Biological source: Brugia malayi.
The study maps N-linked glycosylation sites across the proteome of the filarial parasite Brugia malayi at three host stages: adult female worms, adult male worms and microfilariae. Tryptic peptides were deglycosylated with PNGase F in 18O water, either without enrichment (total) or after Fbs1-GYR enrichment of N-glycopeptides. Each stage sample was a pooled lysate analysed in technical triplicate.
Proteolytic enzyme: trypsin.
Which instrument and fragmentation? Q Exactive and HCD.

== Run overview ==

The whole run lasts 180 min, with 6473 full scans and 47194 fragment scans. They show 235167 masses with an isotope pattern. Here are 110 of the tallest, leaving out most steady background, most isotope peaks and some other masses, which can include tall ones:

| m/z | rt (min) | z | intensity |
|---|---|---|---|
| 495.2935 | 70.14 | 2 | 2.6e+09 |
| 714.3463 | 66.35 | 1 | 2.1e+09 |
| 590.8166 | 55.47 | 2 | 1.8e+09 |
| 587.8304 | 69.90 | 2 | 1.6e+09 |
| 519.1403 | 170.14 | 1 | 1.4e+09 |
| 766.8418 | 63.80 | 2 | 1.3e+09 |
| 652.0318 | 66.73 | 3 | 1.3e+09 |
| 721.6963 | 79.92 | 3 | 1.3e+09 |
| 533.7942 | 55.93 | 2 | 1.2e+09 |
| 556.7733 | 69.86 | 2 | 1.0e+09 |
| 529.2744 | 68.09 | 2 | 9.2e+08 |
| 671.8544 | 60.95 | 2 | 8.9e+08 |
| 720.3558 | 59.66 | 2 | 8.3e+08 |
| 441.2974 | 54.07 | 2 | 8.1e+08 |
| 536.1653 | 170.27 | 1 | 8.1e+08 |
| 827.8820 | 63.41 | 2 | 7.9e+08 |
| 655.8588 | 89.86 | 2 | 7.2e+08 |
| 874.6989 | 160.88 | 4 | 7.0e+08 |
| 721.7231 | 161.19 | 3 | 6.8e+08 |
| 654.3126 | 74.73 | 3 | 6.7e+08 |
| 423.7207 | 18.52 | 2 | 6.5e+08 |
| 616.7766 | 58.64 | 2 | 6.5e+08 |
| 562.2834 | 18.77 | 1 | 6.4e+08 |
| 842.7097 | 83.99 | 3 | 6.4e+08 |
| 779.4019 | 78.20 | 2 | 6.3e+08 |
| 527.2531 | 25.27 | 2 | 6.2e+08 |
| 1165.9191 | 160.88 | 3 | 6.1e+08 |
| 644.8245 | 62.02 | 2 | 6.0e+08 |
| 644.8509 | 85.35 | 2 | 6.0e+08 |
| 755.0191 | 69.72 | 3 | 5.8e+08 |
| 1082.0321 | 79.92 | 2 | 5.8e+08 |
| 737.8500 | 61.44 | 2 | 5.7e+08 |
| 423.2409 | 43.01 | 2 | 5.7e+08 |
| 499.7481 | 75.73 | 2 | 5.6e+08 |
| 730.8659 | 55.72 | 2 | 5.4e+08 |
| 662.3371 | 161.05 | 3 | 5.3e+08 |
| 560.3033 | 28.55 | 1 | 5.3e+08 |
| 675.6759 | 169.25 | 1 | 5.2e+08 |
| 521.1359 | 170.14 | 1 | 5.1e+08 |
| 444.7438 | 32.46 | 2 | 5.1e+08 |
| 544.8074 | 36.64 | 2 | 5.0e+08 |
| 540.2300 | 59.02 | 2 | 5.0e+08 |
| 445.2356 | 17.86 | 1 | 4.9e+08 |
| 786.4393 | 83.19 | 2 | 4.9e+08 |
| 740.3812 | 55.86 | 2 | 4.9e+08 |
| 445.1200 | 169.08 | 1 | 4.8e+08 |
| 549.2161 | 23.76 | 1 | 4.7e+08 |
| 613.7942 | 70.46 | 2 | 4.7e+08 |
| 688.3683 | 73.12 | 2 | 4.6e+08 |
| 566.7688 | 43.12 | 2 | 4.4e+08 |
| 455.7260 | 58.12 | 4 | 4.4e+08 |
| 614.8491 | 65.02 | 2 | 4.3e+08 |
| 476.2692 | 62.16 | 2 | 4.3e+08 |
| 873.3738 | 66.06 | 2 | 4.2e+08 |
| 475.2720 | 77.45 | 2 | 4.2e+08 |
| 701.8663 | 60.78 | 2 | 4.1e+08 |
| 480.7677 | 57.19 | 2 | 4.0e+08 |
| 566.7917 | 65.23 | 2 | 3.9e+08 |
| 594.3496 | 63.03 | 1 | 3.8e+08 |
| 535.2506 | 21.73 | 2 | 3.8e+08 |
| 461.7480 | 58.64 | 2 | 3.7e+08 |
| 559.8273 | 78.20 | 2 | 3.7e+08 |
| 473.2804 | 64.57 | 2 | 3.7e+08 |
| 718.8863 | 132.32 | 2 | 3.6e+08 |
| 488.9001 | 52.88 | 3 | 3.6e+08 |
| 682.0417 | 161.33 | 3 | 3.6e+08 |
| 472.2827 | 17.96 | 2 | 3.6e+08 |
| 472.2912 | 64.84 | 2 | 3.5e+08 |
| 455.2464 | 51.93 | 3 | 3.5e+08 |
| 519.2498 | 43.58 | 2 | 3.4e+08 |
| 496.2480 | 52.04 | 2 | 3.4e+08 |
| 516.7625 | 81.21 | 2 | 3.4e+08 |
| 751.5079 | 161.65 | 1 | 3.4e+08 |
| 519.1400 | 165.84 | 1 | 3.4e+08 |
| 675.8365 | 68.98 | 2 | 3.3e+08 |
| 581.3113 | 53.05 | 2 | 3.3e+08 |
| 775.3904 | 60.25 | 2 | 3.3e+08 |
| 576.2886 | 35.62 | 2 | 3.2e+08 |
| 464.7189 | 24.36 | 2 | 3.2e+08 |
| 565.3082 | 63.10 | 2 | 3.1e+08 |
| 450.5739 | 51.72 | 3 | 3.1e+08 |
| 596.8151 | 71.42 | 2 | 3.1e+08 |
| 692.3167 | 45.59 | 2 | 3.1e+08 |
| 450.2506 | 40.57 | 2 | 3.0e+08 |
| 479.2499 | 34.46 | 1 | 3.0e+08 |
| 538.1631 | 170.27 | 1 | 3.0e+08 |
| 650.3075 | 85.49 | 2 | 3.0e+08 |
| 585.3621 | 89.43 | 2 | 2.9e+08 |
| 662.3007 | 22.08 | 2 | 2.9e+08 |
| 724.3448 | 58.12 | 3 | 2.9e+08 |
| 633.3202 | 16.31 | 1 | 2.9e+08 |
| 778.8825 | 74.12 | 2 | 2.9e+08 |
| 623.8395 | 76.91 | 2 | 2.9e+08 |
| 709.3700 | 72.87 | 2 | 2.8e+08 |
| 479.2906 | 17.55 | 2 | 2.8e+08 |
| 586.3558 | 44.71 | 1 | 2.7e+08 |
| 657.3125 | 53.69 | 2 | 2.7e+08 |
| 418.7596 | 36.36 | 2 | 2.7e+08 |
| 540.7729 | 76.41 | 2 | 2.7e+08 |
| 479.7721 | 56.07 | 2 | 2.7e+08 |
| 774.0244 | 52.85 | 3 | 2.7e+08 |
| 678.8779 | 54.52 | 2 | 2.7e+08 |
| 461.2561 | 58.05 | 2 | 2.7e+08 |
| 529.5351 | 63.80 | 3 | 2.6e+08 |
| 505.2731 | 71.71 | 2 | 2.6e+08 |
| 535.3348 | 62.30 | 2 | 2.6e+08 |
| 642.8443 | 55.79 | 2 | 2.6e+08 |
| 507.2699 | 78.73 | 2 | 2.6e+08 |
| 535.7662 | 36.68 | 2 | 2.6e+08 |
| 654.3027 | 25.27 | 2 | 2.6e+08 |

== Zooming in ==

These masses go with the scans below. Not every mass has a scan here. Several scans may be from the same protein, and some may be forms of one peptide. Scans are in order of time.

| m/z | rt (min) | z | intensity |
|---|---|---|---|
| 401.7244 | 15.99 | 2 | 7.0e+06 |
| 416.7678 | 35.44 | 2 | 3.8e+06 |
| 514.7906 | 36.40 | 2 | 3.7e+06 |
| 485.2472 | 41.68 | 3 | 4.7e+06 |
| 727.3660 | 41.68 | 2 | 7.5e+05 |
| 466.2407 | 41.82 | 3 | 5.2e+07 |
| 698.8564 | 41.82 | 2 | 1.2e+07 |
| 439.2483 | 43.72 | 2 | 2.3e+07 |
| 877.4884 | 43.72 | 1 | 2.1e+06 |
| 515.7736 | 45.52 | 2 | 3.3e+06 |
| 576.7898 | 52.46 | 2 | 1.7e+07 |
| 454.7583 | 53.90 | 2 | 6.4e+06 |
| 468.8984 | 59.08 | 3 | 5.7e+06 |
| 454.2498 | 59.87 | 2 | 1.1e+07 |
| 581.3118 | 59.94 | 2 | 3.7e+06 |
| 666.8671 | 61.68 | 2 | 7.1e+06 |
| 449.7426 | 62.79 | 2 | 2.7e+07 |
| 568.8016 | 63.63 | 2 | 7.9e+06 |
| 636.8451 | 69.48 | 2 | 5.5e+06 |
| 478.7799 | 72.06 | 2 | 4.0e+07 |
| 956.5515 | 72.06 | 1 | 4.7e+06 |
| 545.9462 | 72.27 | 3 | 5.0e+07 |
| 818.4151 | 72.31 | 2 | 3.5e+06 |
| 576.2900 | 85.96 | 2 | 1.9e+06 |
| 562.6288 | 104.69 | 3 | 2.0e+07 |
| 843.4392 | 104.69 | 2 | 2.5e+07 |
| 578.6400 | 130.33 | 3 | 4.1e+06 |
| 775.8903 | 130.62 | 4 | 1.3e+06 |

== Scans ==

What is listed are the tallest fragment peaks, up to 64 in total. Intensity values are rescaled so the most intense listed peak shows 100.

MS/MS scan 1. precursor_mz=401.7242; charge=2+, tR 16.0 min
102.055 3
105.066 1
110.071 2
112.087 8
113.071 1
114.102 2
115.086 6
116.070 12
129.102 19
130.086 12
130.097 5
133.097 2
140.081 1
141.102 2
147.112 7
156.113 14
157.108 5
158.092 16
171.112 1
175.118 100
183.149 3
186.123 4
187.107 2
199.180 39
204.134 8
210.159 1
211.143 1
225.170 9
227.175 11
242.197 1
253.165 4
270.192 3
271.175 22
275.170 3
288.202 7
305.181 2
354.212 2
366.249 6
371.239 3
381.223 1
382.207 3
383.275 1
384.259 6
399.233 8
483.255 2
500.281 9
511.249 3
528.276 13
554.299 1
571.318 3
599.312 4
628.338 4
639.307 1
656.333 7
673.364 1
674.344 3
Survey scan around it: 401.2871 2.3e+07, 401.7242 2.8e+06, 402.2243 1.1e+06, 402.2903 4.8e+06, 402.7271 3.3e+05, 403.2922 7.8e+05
Assignment: not identified

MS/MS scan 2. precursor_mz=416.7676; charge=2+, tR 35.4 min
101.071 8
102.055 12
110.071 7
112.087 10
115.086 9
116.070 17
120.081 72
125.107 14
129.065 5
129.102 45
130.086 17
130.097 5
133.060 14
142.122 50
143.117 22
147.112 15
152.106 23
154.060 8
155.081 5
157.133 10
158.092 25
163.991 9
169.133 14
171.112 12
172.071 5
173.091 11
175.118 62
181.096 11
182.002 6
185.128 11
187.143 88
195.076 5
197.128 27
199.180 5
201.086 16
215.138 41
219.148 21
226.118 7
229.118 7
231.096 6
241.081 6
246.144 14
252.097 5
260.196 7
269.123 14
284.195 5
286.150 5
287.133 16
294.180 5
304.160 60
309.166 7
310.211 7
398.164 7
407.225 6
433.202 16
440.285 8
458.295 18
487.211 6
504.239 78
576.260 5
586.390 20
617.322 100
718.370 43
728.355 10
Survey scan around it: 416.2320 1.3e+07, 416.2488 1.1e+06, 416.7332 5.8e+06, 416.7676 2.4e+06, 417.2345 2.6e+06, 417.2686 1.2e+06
Assignment: FVKPTLK (confidence 80%)
Explained peaks: 147.112 y1 +K | 260.196 y2 +L | 458.295 y4 +PT | 586.390 y5 +K | 129.102 y1-H2O | 130.086 y1-NH3 | 440.285 y4-H2O | 219.148 a2 | 120.081 imm. F

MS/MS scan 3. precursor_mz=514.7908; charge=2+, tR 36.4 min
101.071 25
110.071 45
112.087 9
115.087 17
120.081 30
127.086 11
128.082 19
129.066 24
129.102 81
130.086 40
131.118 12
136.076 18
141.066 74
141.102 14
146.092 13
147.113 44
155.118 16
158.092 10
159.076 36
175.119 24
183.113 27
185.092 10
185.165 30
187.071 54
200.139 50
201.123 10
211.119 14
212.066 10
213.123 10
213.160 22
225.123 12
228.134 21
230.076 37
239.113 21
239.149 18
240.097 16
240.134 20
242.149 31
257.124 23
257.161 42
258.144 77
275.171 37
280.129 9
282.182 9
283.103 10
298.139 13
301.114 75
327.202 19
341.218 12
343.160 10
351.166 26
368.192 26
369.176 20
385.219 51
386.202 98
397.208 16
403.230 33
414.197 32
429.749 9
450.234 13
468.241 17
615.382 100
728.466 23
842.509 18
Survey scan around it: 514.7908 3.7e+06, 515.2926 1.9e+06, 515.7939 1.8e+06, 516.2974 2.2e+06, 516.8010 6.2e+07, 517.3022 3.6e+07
Assignment: ADNLVIQQK (confidence 99%)
Explained peaks: 147.113 y1 +K | 275.171 y2 +Q | 403.230 y3 +Q | 615.382 y5 +VI | 728.466 y6 +L | 842.509 y7 +N | 187.071 b2 +AD | 301.114 b3 +N | 414.197 b4 +L | 129.102 y1-H2O | 130.086 y1-NH3 | 257.161 y2-H2O | 258.144 y2-NH3 | 385.219 y3-H2O | 386.202 y3-NH3 | 283.103 b3-H2O | 159.076 a2 | 327.202 internal-NLV | 341.218 internal-VIQ | 343.160 internal-DNL | 101.071 imm. Q

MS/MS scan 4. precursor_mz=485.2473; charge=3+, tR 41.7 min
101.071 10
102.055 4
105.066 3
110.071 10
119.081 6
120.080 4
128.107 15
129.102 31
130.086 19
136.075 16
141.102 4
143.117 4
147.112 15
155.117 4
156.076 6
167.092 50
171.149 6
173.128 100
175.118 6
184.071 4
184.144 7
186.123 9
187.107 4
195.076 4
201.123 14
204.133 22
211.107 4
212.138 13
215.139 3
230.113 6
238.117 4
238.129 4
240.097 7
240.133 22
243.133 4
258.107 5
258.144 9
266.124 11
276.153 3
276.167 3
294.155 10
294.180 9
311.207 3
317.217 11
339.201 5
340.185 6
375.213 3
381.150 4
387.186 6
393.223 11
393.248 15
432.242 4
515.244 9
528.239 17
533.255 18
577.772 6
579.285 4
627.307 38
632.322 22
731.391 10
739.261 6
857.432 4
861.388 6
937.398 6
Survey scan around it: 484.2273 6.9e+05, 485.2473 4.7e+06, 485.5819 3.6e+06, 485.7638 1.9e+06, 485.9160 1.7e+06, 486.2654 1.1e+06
Assignment: SIVVH[Carbamidomethyl]ADQDDLGK (confidence 90%)
Explained peaks: 147.112 y1 +K | 204.133 y2 +G | 317.217 y3 +L | 432.242 y4 +D | 861.388 y8 | 528.239 y9²⁺ +H[Carbamidomethyl] | 577.772 y10²⁺ +V | 627.307 y11²⁺ +V | 201.123 b2 +SI | 129.102 y1-H2O | 130.086 y1-NH3 | 186.123 y2-H2O | 187.107 y2-NH3 | 173.128 a2 | 381.150 internal-H[Carbamidomethyl]AD | 393.223 internal-VVH[Carbamidomethyl] | 101.071 imm. Q | 110.071 imm. H

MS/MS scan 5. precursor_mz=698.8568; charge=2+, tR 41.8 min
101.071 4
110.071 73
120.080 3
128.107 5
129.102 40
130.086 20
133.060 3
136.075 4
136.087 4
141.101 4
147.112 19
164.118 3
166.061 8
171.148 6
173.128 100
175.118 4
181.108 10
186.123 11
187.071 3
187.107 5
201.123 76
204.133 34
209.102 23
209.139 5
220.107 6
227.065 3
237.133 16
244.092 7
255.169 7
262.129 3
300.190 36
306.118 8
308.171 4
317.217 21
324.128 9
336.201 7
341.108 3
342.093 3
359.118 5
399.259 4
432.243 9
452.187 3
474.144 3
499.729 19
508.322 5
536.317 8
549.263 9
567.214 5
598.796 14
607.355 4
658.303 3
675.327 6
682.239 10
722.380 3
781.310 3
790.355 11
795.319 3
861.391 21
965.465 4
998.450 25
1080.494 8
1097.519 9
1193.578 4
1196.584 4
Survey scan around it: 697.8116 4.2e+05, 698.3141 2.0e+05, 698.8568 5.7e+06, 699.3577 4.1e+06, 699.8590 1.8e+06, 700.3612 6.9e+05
Relative to scan 4, this peptide measures about 57.02 Da lighter. Recurring here: scan 4's b2, y1, y2, y3, y4 and y8. Shifted by that mass, divided by the ion's charge: that scan's y9²⁺ to 499.729, y10²⁺ to 549.263, y11²⁺ to 598.796.
Assignment: SIVVHADQDDLGK (confidence 99%)
Explained peaks: 147.112 y1 +K | 204.133 y2 +G | 317.217 y3 +L | 432.243 y4 +D | 675.327 y6 +QD | 790.355 y7 +D | 861.391 y8 +A | 998.450 y9 +H | 499.729 y9²⁺ | 1097.519 y10 +V | 549.263 y10²⁺ | 1196.584 y11 +V | 598.796 y11²⁺ | 201.123 b2 +SI | 300.190 b3 +V | 399.259 b4 +V | 536.317 b5 +H | 607.355 b6 +A | 722.380 b7 +D | 965.465 b9 +QD | 1080.494 b10 +D | 1193.578 b11 +L | 129.102 y1-H2O | 130.086 y1-NH3 | 186.123 y2-H2O | 187.107 y2-NH3 | 658.303 y6-NH3 | 173.128 a2 | 508.322 a5 | 181.108 internal-HA-CO | 187.071 internal-AD | 209.102 internal-HA | 209.139 internal-VH-CO | 237.133 internal-VH | 244.092 internal-DQ | 308.171 internal-VHA | 324.128 internal-HAD | 336.201 internal-VVH | 359.118 internal-DQD | 452.187 internal-HADQ | 474.144 internal-DQDD | 101.071 imm. Q | 110.071 imm. H

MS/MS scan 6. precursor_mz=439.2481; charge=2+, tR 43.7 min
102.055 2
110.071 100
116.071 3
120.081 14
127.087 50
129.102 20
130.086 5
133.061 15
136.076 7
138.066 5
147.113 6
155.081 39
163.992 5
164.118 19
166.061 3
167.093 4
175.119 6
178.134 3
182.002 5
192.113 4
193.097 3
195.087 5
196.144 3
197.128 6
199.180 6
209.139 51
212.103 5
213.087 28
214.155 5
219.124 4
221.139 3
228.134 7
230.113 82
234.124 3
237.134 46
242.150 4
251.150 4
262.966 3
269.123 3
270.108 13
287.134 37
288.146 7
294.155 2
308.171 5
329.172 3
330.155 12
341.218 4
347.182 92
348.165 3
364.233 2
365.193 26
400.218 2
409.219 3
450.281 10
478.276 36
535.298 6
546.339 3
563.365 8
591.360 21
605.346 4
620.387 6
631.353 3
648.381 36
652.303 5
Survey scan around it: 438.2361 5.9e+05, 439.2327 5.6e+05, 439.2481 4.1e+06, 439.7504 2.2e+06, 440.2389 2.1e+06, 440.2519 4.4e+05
Assignment: HVQLLGPN (confidence 99%)
Explained peaks: 133.061 y1 +N | 230.113 y2 +P | 287.134 y3 +G | 400.218 y4 +L | 237.134 b2 +HV | 365.193 b3 +Q | 478.276 b4 +L | 591.360 b5 +L | 648.381 b6 +G | 212.103 y2-H2O | 213.087 y2-NH3 | 269.123 y3-H2O | 270.108 y3-NH3 | 219.124 b2-H2O | 347.182 b3-H2O | 348.165 b3-NH3 | 631.353 b6-NH3 | 209.139 a2 | 450.281 a4 | 563.365 a5 | 620.387 a6 | 127.087 internal-GP-CO | 155.081 internal-GP | 214.155 internal-QL-CO | 228.134 internal-VQ | 242.150 internal-QL | 341.218 internal-VQL | 110.071 imm. H

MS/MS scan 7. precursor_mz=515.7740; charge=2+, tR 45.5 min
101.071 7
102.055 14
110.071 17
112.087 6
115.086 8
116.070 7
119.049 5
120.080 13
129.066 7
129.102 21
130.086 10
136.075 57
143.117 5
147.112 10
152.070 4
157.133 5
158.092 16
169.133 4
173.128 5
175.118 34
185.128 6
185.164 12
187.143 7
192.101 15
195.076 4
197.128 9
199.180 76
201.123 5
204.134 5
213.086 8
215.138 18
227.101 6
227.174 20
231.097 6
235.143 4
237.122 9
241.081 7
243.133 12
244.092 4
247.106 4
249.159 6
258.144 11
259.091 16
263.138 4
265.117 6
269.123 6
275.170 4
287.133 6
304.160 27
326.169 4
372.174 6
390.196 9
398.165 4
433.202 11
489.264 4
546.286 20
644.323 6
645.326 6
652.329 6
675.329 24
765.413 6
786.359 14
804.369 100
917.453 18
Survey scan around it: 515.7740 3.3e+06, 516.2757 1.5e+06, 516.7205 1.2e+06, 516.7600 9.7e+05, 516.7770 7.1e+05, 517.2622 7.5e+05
Assignment: IIEEIEER (confidence 99%)
Explained peaks: 175.118 y1 +R | 304.160 y2 +E | 433.202 y3 +E | 546.286 y4 +I | 675.329 y5 +E | 804.369 y6 +E | 917.453 y7 +I | 227.174 b2 +II | 158.092 y1-NH3 | 287.133 y2-NH3 | 786.359 y6-H2O | 199.180 a2 | 215.138 internal-IE-CO | 231.097 internal-EE-CO | 241.081 internal-EE-H2O | 243.133 internal-IE | 259.091 internal-EE | 372.174 internal-IEE | 102.055 imm. E | 112.087 imm. R-NH3
Probably co-isolated: YTIYVDQK, charge 2, m/z 515.27; its peaks: 147.112 y1 | 265.117 b2 | 275.170 y2 | 390.196 y3 | 489.264 y4 | 652.329 y5 | 765.413 y6

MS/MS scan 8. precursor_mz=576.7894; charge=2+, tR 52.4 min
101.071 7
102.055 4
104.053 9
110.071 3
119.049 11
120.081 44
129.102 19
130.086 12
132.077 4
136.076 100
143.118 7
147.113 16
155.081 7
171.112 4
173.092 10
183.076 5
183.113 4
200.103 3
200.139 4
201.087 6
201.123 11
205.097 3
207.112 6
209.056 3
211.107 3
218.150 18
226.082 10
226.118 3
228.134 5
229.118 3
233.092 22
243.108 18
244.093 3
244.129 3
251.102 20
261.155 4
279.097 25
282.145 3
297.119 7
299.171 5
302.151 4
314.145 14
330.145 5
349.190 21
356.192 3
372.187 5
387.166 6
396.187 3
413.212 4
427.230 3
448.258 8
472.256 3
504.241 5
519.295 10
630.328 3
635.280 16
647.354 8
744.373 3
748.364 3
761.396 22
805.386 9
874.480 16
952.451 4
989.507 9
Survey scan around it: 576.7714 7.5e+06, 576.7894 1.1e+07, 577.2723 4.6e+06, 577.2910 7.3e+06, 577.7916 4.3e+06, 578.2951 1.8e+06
Assignment: YDINQAVMAK (confidence 99%)
Explained peaks: 147.113 y1 +K | 218.150 y2 +A | 349.190 y3 +M | 448.258 y4 +V | 519.295 y5 +A | 647.354 y6 +Q | 761.396 y7 +N | 874.480 y8 +I | 989.507 y9 +D | 279.097 b2 +YD | 129.102 y1-H2O | 130.086 y1-NH3 | 200.139 y2-H2O | 201.123 y2-NH3 | 630.328 y6-NH3 | 744.373 y7-NH3 | 251.102 a2 | 143.118 internal-AV-CO | 171.112 internal-AV | 200.103 internal-QA | 228.134 internal-IN | 229.118 internal-DI | 243.108 internal-NQ | 299.171 internal-QAV | 302.151 internal-AVM | 314.145 internal-NQA | 356.192 internal-INQ | 413.212 internal-NQAV | 427.230 internal-INQA | 101.071 imm. Q | 104.053 imm. M | 136.076 imm. Y

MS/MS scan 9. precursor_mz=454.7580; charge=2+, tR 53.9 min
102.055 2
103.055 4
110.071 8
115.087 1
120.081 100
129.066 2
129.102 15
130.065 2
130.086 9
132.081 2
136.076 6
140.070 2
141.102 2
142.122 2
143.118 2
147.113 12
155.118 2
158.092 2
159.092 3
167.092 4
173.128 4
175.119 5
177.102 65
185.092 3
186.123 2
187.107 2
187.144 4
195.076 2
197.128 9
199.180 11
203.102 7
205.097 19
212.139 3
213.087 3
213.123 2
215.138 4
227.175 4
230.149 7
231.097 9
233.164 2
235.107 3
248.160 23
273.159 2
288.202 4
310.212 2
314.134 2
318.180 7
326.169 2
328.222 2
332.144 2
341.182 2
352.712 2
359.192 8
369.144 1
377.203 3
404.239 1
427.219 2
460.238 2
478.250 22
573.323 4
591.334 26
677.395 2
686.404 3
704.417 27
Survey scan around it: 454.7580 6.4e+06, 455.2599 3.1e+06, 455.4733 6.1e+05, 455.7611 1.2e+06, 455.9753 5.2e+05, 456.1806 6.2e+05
Assignment: GFLLTETK (confidence 99%)
Explained peaks: 147.113 y1 +K | 248.160 y2 +T | 377.203 y3 +E | 478.250 y4 +T | 591.334 y5 +L | 704.417 y6 +L | 352.712 y6²⁺ | 205.097 b2 +GF | 318.180 b3 +L | 129.102 y1-H2O | 130.086 y1-NH3 | 230.149 y2-H2O | 359.192 y3-H2O | 460.238 y4-H2O | 573.323 y5-H2O | 686.404 y6-H2O | 177.102 a2 | 187.144 internal-LT-CO | 197.128 internal-LT-H2O | 199.180 internal-LL-CO | 203.102 internal-TE-CO | 213.087 internal-TE-H2O | 215.138 internal-LT | 227.175 internal-LL | 231.097 internal-TE | 310.212 internal-LLT-H2O | 314.134 internal-TET-H2O | 328.222 internal-LLT | 332.144 internal-TET | 102.055 imm. E | 120.081 imm. F

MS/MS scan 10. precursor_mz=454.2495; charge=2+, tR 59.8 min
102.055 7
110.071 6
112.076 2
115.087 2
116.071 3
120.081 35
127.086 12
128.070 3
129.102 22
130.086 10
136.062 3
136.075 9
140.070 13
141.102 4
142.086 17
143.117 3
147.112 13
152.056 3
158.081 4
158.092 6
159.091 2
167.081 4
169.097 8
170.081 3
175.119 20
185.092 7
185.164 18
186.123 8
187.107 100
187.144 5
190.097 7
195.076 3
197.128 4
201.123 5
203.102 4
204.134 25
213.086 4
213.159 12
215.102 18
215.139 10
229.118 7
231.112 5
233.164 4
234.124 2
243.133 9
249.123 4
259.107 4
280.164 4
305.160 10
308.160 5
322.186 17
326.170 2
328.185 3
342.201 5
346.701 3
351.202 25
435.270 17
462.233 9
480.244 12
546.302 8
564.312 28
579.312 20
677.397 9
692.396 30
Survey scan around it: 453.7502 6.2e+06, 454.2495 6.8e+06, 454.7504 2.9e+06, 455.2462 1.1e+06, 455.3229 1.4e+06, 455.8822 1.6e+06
Assignment: ETIEIFR (confidence 95%)
Explained peaks: 175.119 y1 +R | 322.186 y2 +F | 435.270 y3 +I | 564.312 y4 +E | 677.397 y5 +I | 158.092 y1-NH3 | 305.160 y2-NH3 | 546.302 y4-H2O | 213.086 b2-H2O | 326.170 b3-H2O | 102.055 a1 | 203.102 a2 | 120.081 imm. F

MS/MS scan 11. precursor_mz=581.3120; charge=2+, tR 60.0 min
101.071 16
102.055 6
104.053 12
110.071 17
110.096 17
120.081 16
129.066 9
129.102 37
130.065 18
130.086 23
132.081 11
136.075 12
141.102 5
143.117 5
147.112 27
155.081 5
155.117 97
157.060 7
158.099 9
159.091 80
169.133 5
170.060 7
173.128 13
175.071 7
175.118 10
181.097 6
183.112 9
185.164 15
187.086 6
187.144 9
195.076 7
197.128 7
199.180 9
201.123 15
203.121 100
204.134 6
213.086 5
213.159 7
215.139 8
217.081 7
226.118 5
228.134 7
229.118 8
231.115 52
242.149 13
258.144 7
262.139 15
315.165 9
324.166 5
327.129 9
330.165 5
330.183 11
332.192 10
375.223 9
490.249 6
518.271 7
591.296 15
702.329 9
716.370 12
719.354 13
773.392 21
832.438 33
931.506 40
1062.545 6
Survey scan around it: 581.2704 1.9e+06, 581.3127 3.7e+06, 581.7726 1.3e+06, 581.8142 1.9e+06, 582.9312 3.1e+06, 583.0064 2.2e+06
Assignment: VMVLQTDLDK (confidence 99%)
Explained peaks: 147.112 y1 +K | 262.139 y2 +D | 375.223 y3 +L | 490.249 y4 +D | 591.296 y5 +T | 719.354 y6 +Q | 832.438 y7 +L | 931.506 y8 +V | 1062.545 y9 +M | 231.115 b2 +VM | 330.183 b3 +V | 129.102 y1-H2O | 130.086 y1-NH3 | 702.329 y6-NH3 | 203.121 a2 | 330.165 internal-TDL | 101.071 imm. Q | 104.053 imm. M

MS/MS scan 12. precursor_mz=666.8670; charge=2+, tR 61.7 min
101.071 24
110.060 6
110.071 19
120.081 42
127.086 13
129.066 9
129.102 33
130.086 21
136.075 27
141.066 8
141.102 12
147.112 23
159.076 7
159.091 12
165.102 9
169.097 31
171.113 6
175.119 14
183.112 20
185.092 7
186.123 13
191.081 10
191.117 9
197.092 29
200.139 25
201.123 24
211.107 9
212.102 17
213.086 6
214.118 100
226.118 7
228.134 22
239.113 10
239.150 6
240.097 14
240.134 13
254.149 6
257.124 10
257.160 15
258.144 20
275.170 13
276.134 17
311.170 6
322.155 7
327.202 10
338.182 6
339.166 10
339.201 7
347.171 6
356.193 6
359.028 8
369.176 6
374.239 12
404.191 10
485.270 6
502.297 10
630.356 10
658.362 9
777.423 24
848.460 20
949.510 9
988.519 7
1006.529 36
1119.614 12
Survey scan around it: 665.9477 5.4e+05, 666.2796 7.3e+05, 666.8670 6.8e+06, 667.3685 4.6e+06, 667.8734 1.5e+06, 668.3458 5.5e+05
Assignment: VNLGTAFQQVQK (confidence 99%)
Explained peaks: 147.112 y1 +K | 275.170 y2 +Q | 374.239 y3 +V | 502.297 y4 +Q | 630.356 y5 +Q | 777.423 y6 +F | 848.460 y7 +A | 949.510 y8 +T | 1006.529 y9 +G | 1119.614 y10 +L | 214.118 b2 +VN | 327.202 b3 +L | 485.270 b5 +GT | 129.102 y1-H2O | 130.086 y1-NH3 | 257.160 y2-H2O | 258.144 y2-NH3 | 988.519 y9-H2O | 197.092 b2-NH3 | 186.123 a2 | 141.066 internal-GT-H2O | 159.076 internal-GT | 171.113 internal-LG | 200.139 internal-NL-CO | 228.134 internal-NL | 257.124 internal-QQ | 276.134 internal-FQ | 347.171 internal-AFQ | 356.193 internal-QQV | 404.191 internal-FQQ | 101.071 imm. Q | 120.081 imm. F

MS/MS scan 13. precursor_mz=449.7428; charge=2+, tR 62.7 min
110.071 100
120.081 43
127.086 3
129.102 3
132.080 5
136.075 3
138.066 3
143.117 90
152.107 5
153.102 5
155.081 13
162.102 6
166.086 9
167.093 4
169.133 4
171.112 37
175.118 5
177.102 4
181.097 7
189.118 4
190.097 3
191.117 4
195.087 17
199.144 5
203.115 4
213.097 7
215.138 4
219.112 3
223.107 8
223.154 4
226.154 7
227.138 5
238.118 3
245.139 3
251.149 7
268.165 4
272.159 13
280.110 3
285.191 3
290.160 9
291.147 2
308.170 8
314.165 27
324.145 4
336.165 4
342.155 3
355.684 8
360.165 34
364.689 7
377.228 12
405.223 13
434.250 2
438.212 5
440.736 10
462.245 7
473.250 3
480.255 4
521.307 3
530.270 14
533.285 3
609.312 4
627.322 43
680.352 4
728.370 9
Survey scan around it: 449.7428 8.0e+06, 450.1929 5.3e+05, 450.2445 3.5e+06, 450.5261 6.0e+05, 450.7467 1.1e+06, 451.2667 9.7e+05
Assignment: GLTPGLHGF (confidence 99%)
Explained peaks: 166.086 y1 +F | 223.107 y2 +G | 360.165 y3 +H | 473.250 y4 +L | 530.270 y5 +G | 627.322 y6 +P | 314.165 y6²⁺ | 728.370 y7 +T | 364.689 y7²⁺ | 171.112 b2 +GL | 272.159 b3 +T | 342.155 y3-H2O | 355.684 y7-H2O²⁺ | 153.102 b2-H2O | 521.307 b6-H2O | 143.117 a2 | 440.736 parent-H2O²⁺ | 127.086 internal-PG-CO | 155.081 internal-PG | 167.093 internal-HG-CO | 195.087 internal-HG | 215.138 internal-LT | 223.154 internal-LH-CO | 251.149 internal-LH | 268.165 internal-PGL | 308.170 internal-GLH | 405.223 internal-PGLH | 462.245 internal-PGLHG | 110.071 imm. H | 120.081 imm. F

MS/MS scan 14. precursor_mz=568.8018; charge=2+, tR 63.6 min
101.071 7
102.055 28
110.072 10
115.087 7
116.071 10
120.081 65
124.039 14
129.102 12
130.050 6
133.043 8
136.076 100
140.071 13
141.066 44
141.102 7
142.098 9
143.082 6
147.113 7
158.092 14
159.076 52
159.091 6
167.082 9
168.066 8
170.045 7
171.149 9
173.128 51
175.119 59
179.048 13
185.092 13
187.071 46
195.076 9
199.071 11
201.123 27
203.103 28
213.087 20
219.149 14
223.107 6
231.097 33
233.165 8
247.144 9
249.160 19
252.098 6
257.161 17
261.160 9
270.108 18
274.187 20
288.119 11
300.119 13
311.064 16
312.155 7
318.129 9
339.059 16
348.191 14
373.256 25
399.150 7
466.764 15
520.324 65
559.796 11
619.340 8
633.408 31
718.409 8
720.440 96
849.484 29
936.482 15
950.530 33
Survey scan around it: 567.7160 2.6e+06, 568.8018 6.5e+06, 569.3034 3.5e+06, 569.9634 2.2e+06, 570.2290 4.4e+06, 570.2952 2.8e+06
Assignment: GETESLFVVR (confidence 99%)
Explained peaks: 175.119 y1 +R | 274.187 y2 +V | 373.256 y3 +V | 520.324 y4 +F | 633.408 y5 +L | 720.440 y6 +S | 849.484 y7 +E | 950.530 y8 +T | 187.071 b2 +GE | 288.119 b3 +T | 158.092 y1-NH3 | 257.161 y2-NH3 | 466.764 y8-H2O²⁺ | 270.108 b3-H2O | 399.150 b4-H2O | 159.076 a2 | 559.796 parent-H2O²⁺ | 173.128 internal-SL-CO | 201.123 internal-SL | 203.103 internal-ET-CO | 213.087 internal-ET-H2O | 219.149 internal-FV-CO | 231.097 internal-ET | 233.165 internal-LF-CO | 247.144 internal-FV | 261.160 internal-LF | 300.119 internal-TES-H2O | 318.129 internal-TES | 348.191 internal-SLF | 102.055 imm. E | 120.081 imm. F

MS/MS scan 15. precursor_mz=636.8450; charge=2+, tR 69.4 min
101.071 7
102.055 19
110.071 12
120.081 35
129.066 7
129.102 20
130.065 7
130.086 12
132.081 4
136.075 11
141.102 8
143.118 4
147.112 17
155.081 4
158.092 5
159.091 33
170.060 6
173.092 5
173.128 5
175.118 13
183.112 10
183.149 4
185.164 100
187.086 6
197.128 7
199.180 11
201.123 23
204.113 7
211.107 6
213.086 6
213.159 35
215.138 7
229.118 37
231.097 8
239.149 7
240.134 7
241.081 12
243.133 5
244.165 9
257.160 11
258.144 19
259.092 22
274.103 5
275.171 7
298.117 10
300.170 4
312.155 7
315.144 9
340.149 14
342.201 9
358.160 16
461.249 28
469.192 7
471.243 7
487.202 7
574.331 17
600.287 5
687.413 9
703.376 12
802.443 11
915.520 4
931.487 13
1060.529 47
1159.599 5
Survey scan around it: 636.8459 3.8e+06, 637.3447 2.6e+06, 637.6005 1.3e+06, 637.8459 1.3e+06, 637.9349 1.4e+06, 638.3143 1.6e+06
Assignment: IVEEVEIWQK (confidence 99%)
Explained peaks: 147.112 y1 +K | 275.171 y2 +Q | 461.249 y3 +W | 574.331 y4 +I | 703.376 y5 +E | 802.443 y6 +V | 931.487 y7 +E | 1060.529 y8 +E | 1159.599 y9 +V | 213.159 b2 +IV | 342.201 b3 +E | 471.243 b4 +E | 129.102 y1-H2O | 130.086 y1-NH3 | 257.160 y2-H2O | 258.144 y2-NH3 | 185.164 a2 | 201.123 internal-VE-CO | 211.107 internal-VE-H2O | 215.138 internal-EI-CO | 229.118 internal-VE | 231.097 internal-EE-CO | 241.081 internal-EE-H2O | 243.133 internal-EI | 259.092 internal-EE | 300.170 internal-IW | 315.144 internal-WQ | 340.149 internal-VEE-H2O | 358.160 internal-VEE | 487.202 internal-EEVE | 101.071 imm. Q | 102.055 imm. E | 159.091 imm. W

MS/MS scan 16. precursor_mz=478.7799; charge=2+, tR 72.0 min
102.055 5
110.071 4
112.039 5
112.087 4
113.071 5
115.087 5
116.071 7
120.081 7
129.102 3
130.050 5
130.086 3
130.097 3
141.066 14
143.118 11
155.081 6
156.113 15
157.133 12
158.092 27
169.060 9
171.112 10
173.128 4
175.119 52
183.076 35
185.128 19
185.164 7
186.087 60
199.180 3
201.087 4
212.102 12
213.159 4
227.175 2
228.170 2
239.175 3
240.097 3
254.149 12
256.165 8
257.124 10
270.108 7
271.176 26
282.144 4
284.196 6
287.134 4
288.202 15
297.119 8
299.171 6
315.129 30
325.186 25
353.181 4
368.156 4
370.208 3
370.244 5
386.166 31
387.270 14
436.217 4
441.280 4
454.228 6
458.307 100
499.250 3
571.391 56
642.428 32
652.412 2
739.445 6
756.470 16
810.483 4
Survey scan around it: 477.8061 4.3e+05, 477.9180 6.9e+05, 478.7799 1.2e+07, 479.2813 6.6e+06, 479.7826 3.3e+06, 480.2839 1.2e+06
Assignment: [Acetyl]-SANAIAVLR (confidence 99%)
Explained peaks: 175.119 y1 +R | 288.202 y2 +L | 387.270 y3 +V | 458.307 y4 +A | 571.391 y5 +I | 642.428 y6 +A | 756.470 y7 +N | 130.050 b1 +[Acetyl]-S | 201.087 b2 +A | 315.129 b3 +N | 386.166 b4 +A | 499.250 b5 +I | 158.092 y1-NH3 | 271.176 y2-NH3 | 370.244 y3-NH3 | 441.280 y4-NH3 | 739.445 y7-NH3 | 810.483 y8-NH3 | 183.076 b2-H2O | 297.119 b3-H2O | 368.156 b4-H2O | 102.055 a1 | 287.134 a3 | 143.118 internal-AV-CO | 157.133 internal-AI-CO | 171.112 internal-AV | 185.128 internal-AI | 185.164 internal-VL-CO | 186.087 internal-AN | 213.159 internal-VL | 256.165 internal-AIA | 257.124 internal-ANA | 284.196 internal-IAV | 299.171 internal-NAI | 370.208 internal-ANAI | 112.087 imm. R-NH3

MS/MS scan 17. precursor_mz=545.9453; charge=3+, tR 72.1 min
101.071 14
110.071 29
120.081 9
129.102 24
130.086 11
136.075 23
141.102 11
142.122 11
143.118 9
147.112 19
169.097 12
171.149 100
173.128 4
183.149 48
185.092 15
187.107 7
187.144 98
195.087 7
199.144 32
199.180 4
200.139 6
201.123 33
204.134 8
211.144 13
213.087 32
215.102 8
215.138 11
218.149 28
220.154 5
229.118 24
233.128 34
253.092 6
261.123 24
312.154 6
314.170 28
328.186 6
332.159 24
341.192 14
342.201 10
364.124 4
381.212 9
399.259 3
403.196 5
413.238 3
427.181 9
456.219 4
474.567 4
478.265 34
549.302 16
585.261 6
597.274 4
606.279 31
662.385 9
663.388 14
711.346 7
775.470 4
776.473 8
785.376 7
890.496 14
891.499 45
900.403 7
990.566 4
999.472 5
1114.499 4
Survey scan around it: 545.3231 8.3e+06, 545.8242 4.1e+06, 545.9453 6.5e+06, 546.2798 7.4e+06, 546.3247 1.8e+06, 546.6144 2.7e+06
Assignment: TIPLPDVDSIEDHGK (confidence 99%)
Explained peaks: 147.112 y1 +K | 204.134 y2 +G | 341.192 y3 +H | 456.219 y4 +D | 585.261 y5 +E | 785.376 y7 +SI | 900.403 y8 +D | 999.472 y9 +V | 1114.499 y10 +D | 606.279 y11²⁺ +P | 711.346 y13²⁺ +PL | 474.567 y13³⁺ | 215.138 b2 +TI | 129.102 y1-H2O | 130.086 y1-NH3 | 187.107 y2-NH3 | 597.274 y11-H2O²⁺ | 187.144 a2 | 312.154 internal-PDV | 427.181 internal-PDVD | 110.071 imm. H
Probably co-isolated: VVDLLAPYAK, charge 2, m/z 544.82; its peaks: 199.144 b2 | 218.149 y2 | 314.170 b3 | 381.212 y3 | 478.265 y4 | 549.302 y5 | 662.385 y6 | 775.470 y7 | 890.496 y8

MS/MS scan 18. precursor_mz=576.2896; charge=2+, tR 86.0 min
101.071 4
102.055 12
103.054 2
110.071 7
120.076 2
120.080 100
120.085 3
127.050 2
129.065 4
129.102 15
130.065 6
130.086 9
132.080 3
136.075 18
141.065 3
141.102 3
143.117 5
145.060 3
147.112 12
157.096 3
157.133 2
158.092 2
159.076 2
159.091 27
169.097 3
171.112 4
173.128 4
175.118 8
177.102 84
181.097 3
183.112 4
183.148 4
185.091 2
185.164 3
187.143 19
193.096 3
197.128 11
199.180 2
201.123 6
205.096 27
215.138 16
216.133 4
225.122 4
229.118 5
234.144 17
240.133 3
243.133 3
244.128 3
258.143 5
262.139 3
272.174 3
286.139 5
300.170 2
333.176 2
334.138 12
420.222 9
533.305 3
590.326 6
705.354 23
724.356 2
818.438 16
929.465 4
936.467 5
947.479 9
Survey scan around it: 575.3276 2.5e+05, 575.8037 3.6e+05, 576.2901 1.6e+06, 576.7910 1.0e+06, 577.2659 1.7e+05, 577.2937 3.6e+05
Assignment: GFELN[Deamidated]GLWSK (confidence 99%)
Explained peaks: 147.112 y1 +K | 234.144 y2 +S | 420.222 y3 +W | 533.305 y4 +L | 590.326 y5 +G | 705.354 y6 +N[Deamidated] | 818.438 y7 +L | 947.479 y8 +E | 205.096 b2 +GF | 334.138 b3 +E | 129.102 y1-H2O | 130.086 y1-NH3 | 216.133 y2-H2O | 929.465 y8-H2O | 177.102 a2 | 143.117 internal-GL-CO | 171.112 internal-GL | 201.123 internal-LN[Deamidated]-CO | 215.138 internal-EL-CO | 225.122 internal-EL-H2O | 229.118 internal-LN[Deamidated] | 243.133 internal-EL | 272.174 internal-LW-CO | 286.139 internal-LN[Deamidated]G | 300.170 internal-LW | 102.055 imm. E | 120.080 imm. F | 159.091 imm. W

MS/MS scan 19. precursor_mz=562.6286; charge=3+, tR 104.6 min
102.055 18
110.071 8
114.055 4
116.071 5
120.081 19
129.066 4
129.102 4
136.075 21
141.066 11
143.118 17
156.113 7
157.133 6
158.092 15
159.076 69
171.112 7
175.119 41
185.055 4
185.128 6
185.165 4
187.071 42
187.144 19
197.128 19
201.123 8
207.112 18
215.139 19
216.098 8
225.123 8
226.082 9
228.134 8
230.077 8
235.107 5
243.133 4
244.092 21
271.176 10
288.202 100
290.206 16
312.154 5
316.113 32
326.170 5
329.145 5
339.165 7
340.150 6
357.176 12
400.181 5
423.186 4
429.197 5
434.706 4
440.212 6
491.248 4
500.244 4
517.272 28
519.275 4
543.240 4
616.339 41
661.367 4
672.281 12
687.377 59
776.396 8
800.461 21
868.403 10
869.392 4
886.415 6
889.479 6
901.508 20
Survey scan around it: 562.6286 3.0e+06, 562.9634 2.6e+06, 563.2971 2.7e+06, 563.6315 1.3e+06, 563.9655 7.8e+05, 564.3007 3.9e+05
Assignment: DAEINELTIAVNDLR (confidence 99%)
Explained peaks: 175.119 y1 +R | 288.202 y2 +L | 517.272 y4 +ND | 616.339 y5 +V | 687.377 y6 +A | 800.461 y7 +I | 901.508 y8 +T | 187.071 b2 +DA | 316.113 b3 +E | 429.197 b4 +I | 543.240 b5 +N | 672.281 b6 +E | 886.415 b8 +LT | 158.092 y1-NH3 | 271.176 y2-NH3 | 500.244 y4-NH3 | 868.403 b8-H2O | 869.392 b8-NH3 | 159.076 a2 | 143.118 internal-AV-CO | 157.133 internal-IA-CO | 171.112 internal-AV | 185.128 internal-IA | 187.144 internal-LT-CO | 197.128 internal-LT-H2O | 215.139 internal-LT | 216.098 internal-NE-CO | 225.123 internal-EI-H2O | 226.082 internal-NE-H2O | 228.134 internal-IN | 230.077 internal-ND | 243.133 internal-EI | 244.092 internal-NE | 329.145 internal-VND | 339.165 internal-EIN-H2O | 357.176 internal-EIN | 400.181 internal-AVND | 102.055 imm. E

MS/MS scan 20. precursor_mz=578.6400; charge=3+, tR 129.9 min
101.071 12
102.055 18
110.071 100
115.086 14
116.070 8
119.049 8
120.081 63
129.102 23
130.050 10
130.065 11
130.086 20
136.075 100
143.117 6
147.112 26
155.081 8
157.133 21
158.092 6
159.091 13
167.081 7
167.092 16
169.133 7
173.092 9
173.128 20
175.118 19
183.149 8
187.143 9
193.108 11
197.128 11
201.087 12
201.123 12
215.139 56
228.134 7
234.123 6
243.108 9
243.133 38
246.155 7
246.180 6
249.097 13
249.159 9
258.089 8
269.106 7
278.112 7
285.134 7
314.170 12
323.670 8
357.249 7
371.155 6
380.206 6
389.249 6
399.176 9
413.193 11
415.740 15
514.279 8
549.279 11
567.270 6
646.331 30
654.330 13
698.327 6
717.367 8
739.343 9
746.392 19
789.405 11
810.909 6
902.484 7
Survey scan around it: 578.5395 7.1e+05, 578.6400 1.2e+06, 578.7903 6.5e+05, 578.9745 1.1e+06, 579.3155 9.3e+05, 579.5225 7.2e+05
Assignment: LEAIYNQLFQHMVK (confidence 99%)
Explained peaks: 147.112 y1 +K | 246.180 y2 +V | 514.279 y4 +HM | 789.405 y6 +FQ | 902.484 y7 +L | 654.330 y10²⁺ +YNQ | 746.392 y12²⁺ +AI | 810.909 y13²⁺ +E | 243.133 b2 +LE | 314.170 b3 +A | 129.102 y1-H2O | 130.086 y1-NH3 | 215.139 a2 | 173.092 internal-EA-CO | 201.087 internal-EA | 243.108 internal-NQ | 269.106 internal-HM | 278.112 internal-YN | 413.193 internal-FQH | 101.071 imm. Q | 102.055 imm. E | 110.071 imm. H | 120.081 imm. F | 136.075 imm. Y

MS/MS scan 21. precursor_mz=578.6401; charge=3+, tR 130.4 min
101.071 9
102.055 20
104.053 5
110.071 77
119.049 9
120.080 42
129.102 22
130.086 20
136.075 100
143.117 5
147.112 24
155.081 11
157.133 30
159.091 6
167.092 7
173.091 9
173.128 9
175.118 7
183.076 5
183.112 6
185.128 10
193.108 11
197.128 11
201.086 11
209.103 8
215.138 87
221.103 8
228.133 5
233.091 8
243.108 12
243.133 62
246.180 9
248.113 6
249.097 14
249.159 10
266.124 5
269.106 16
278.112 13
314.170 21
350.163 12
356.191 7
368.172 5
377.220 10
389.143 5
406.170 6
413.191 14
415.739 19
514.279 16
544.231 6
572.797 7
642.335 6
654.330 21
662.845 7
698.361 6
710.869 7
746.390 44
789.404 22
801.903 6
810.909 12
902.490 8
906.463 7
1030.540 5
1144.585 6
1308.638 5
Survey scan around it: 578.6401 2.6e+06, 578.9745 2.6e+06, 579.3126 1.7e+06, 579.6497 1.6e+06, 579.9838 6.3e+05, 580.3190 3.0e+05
The same precursor as scan 20. Shared peaks include scan 20's y1, y2, y4, y6, y7, y10²⁺, y12²⁺ and y13²⁺.
Assignment: LEAIYNQLFQHMVK (confidence 99%)
Explained peaks: 147.112 y1 +K | 246.180 y2 +V | 377.220 y3 +M | 514.279 y4 +H | 642.335 y5 +Q | 789.404 y6 +F | 902.490 y7 +L | 1030.540 y8 +Q | 1144.585 y9 +N | 572.797 y9²⁺ | 654.330 y10²⁺ +Y | 710.869 y11²⁺ +I | 746.390 y12²⁺ +A | 810.909 y13²⁺ +E | 243.133 b2 +LE | 314.170 b3 +A | 129.102 y1-H2O | 130.086 y1-NH3 | 801.903 y13-H2O²⁺ | 215.138 a2 | 157.133 internal-AI-CO | 173.091 internal-EA-CO | 183.076 internal-EA-H2O | 185.128 internal-AI | 201.086 internal-EA | 243.108 internal-NQ | 266.124 internal-QH | 269.106 internal-HM | 278.112 internal-YN | 356.191 internal-NQL | 368.172 internal-HMV | 406.170 internal-YNQ | 413.191 internal-FQH | 544.231 internal-FQHM | 101.071 imm. Q | 102.055 imm. E | 104.053 imm. M | 110.071 imm. H | 120.080 imm. F | 136.075 imm. Y

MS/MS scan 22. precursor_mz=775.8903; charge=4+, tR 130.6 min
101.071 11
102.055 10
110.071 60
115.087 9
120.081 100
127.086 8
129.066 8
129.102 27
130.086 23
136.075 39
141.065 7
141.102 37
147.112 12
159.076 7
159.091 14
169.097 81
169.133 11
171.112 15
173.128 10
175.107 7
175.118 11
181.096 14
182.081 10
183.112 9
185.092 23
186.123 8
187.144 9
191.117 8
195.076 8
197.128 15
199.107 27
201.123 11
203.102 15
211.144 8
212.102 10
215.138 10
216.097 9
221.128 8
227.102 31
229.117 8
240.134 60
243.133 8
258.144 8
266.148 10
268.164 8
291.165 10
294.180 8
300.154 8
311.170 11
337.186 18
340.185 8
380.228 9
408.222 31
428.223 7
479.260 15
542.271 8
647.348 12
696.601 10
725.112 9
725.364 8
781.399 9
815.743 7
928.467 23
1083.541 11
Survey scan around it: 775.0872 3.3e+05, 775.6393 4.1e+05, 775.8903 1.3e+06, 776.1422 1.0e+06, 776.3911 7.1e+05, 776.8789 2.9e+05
Assignment: TTNPELTFSNIGGHVSLTFPTSQLEHSGK as its M+1 isotope (confidence 60%)
Explained peaks: 147.112 y1 +K | 291.165 y3 +SG | 428.223 y4 +H | 1083.541 y10 | 542.271 y10²⁺ | 928.467 y26³⁺ | 696.601 y26⁴⁺ | 725.112 y27⁴⁺ +N | 203.102 b2 +TT | 129.102 y1-H2O | 130.086 y1-NH3 | 186.123 y2-H2O | 185.092 b2-H2O | 175.107 a2 | 340.185 internal-PEL | 101.071 imm. Q | 102.055 imm. E | 110.071 imm. H | 120.081 imm. F | 725.364 y27⁴⁺ iso1

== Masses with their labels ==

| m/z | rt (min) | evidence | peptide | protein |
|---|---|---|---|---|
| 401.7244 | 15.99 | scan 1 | unlabelled | - |
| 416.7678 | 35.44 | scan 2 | FVKPTLK (uncertain) | Bm7540 (A0A0H5SLJ5), if the peptide is right |
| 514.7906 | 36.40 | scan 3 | ADNLVIQQK | Bm3485 (A0A0H5SAF4) |
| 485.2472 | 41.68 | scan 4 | SIVVH[Carbamidomethyl]ADQDDLGK | Superoxide dismutase [Cu-Zn] (A0A0H5S192) |
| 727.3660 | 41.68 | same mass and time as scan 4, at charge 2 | SIVVH[Carbamidomethyl]ADQDDLGK | Superoxide dismutase [Cu-Zn] (A0A0H5S192) |
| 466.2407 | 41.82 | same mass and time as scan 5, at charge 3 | SIVVHADQDDLGK | Superoxide dismutase [Cu-Zn] (A0A0H5S192) |
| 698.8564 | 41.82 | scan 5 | SIVVHADQDDLGK | Superoxide dismutase [Cu-Zn] (A0A0H5S192) |
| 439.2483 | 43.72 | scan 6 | HVQLLGPN | Superoxide dismutase [Cu-Zn] (A0A0H5S192) |
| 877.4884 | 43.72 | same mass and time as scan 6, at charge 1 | HVQLLGPN | Superoxide dismutase [Cu-Zn] (A0A0H5S192) |
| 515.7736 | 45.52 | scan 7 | IIEEIEER | Bm3485 (A0A0H5SAF4) |
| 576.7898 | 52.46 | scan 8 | YDINQAVMAK | Bm7540 (A0A0H5SLJ5) |
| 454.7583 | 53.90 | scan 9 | GFLLTETK | Bm3485 (A0A0H5SAF4) |
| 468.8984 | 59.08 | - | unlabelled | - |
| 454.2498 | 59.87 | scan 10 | ETIEIFR | Bm3485 (A0A0H5SAF4) |
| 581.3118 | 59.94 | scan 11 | VMVLQTDLDK | Bm3485 (A0A0H5SAF4) |
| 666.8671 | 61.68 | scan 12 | VNLGTAFQQVQK | Bm3485 (A0A0H5SAF4) |
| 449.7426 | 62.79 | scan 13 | GLTPGLHGF | Superoxide dismutase [Cu-Zn] (A0A0H5S192) |
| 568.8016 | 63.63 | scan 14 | GETESLFVVR | Bm3485 (A0A0H5SAF4) |
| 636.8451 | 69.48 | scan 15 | IVEEVEIWQK | Bm3485 (A0A0H5SAF4) |
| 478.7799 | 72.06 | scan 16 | [Acetyl]-SANAIAVLR | Superoxide dismutase [Cu-Zn] (A0A0H5S192) |
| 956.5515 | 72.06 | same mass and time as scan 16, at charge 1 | [Acetyl]-SANAIAVLR | Superoxide dismutase [Cu-Zn] (A0A0H5S192) |
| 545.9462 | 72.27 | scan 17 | TIPLPDVDSIEDHGK | Bm7540 (A0A0H5SLJ5) |
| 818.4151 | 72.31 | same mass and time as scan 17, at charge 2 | TIPLPDVDSIEDHGK | Bm7540 (A0A0H5SLJ5) |
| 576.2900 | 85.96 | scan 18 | GFELN[Deamidated]GLWSK | Bm3485 (A0A0H5SAF4) |
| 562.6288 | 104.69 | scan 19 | DAEINELTIAVNDLR | Bm7540 (A0A0H5SLJ5) |
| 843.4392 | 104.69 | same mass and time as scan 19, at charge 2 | DAEINELTIAVNDLR | Bm7540 (A0A0H5SLJ5) |
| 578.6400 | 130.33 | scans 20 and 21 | LEAIYNQLFQHMVK | Bm7540 (A0A0H5SLJ5) |
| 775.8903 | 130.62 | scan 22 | TTNPELTFSNIGGHVSLTFPTSQLEHSGK as its M+1 isotope (uncertain) | Bm3485 (A0A0H5SAF4), if the peptide is right |

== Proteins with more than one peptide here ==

- Scans 3, 7, 9, 10, 11, 12, 14, 15 and 18: 9 peptides of Bm3485 (Bm3485, A0A0H5SAF4). These scans cover residues 92-100, 129-136, 316-325, 475-484, 514-525, 634-650, 671-678 and 1200-1209 of its 1541 residues. Scan 22 may belong here too.
- Scans 4, 5, 6, 13 and 16: 4 peptides of Superoxide dismutase [Cu-Zn] (Bm13727, A0A0H5S192). These scans cover residues 2-10, 37-45, 103-110 and 116-128 of its 158 residues.
- Scans 8, 17, 19, 20 and 21: 4 peptides of Bm7540 (Bm1_35060, A0A0H5SLJ5). These scans cover residues 102-130 and 136-160 of its 278 residues. Scan 2 may belong here too.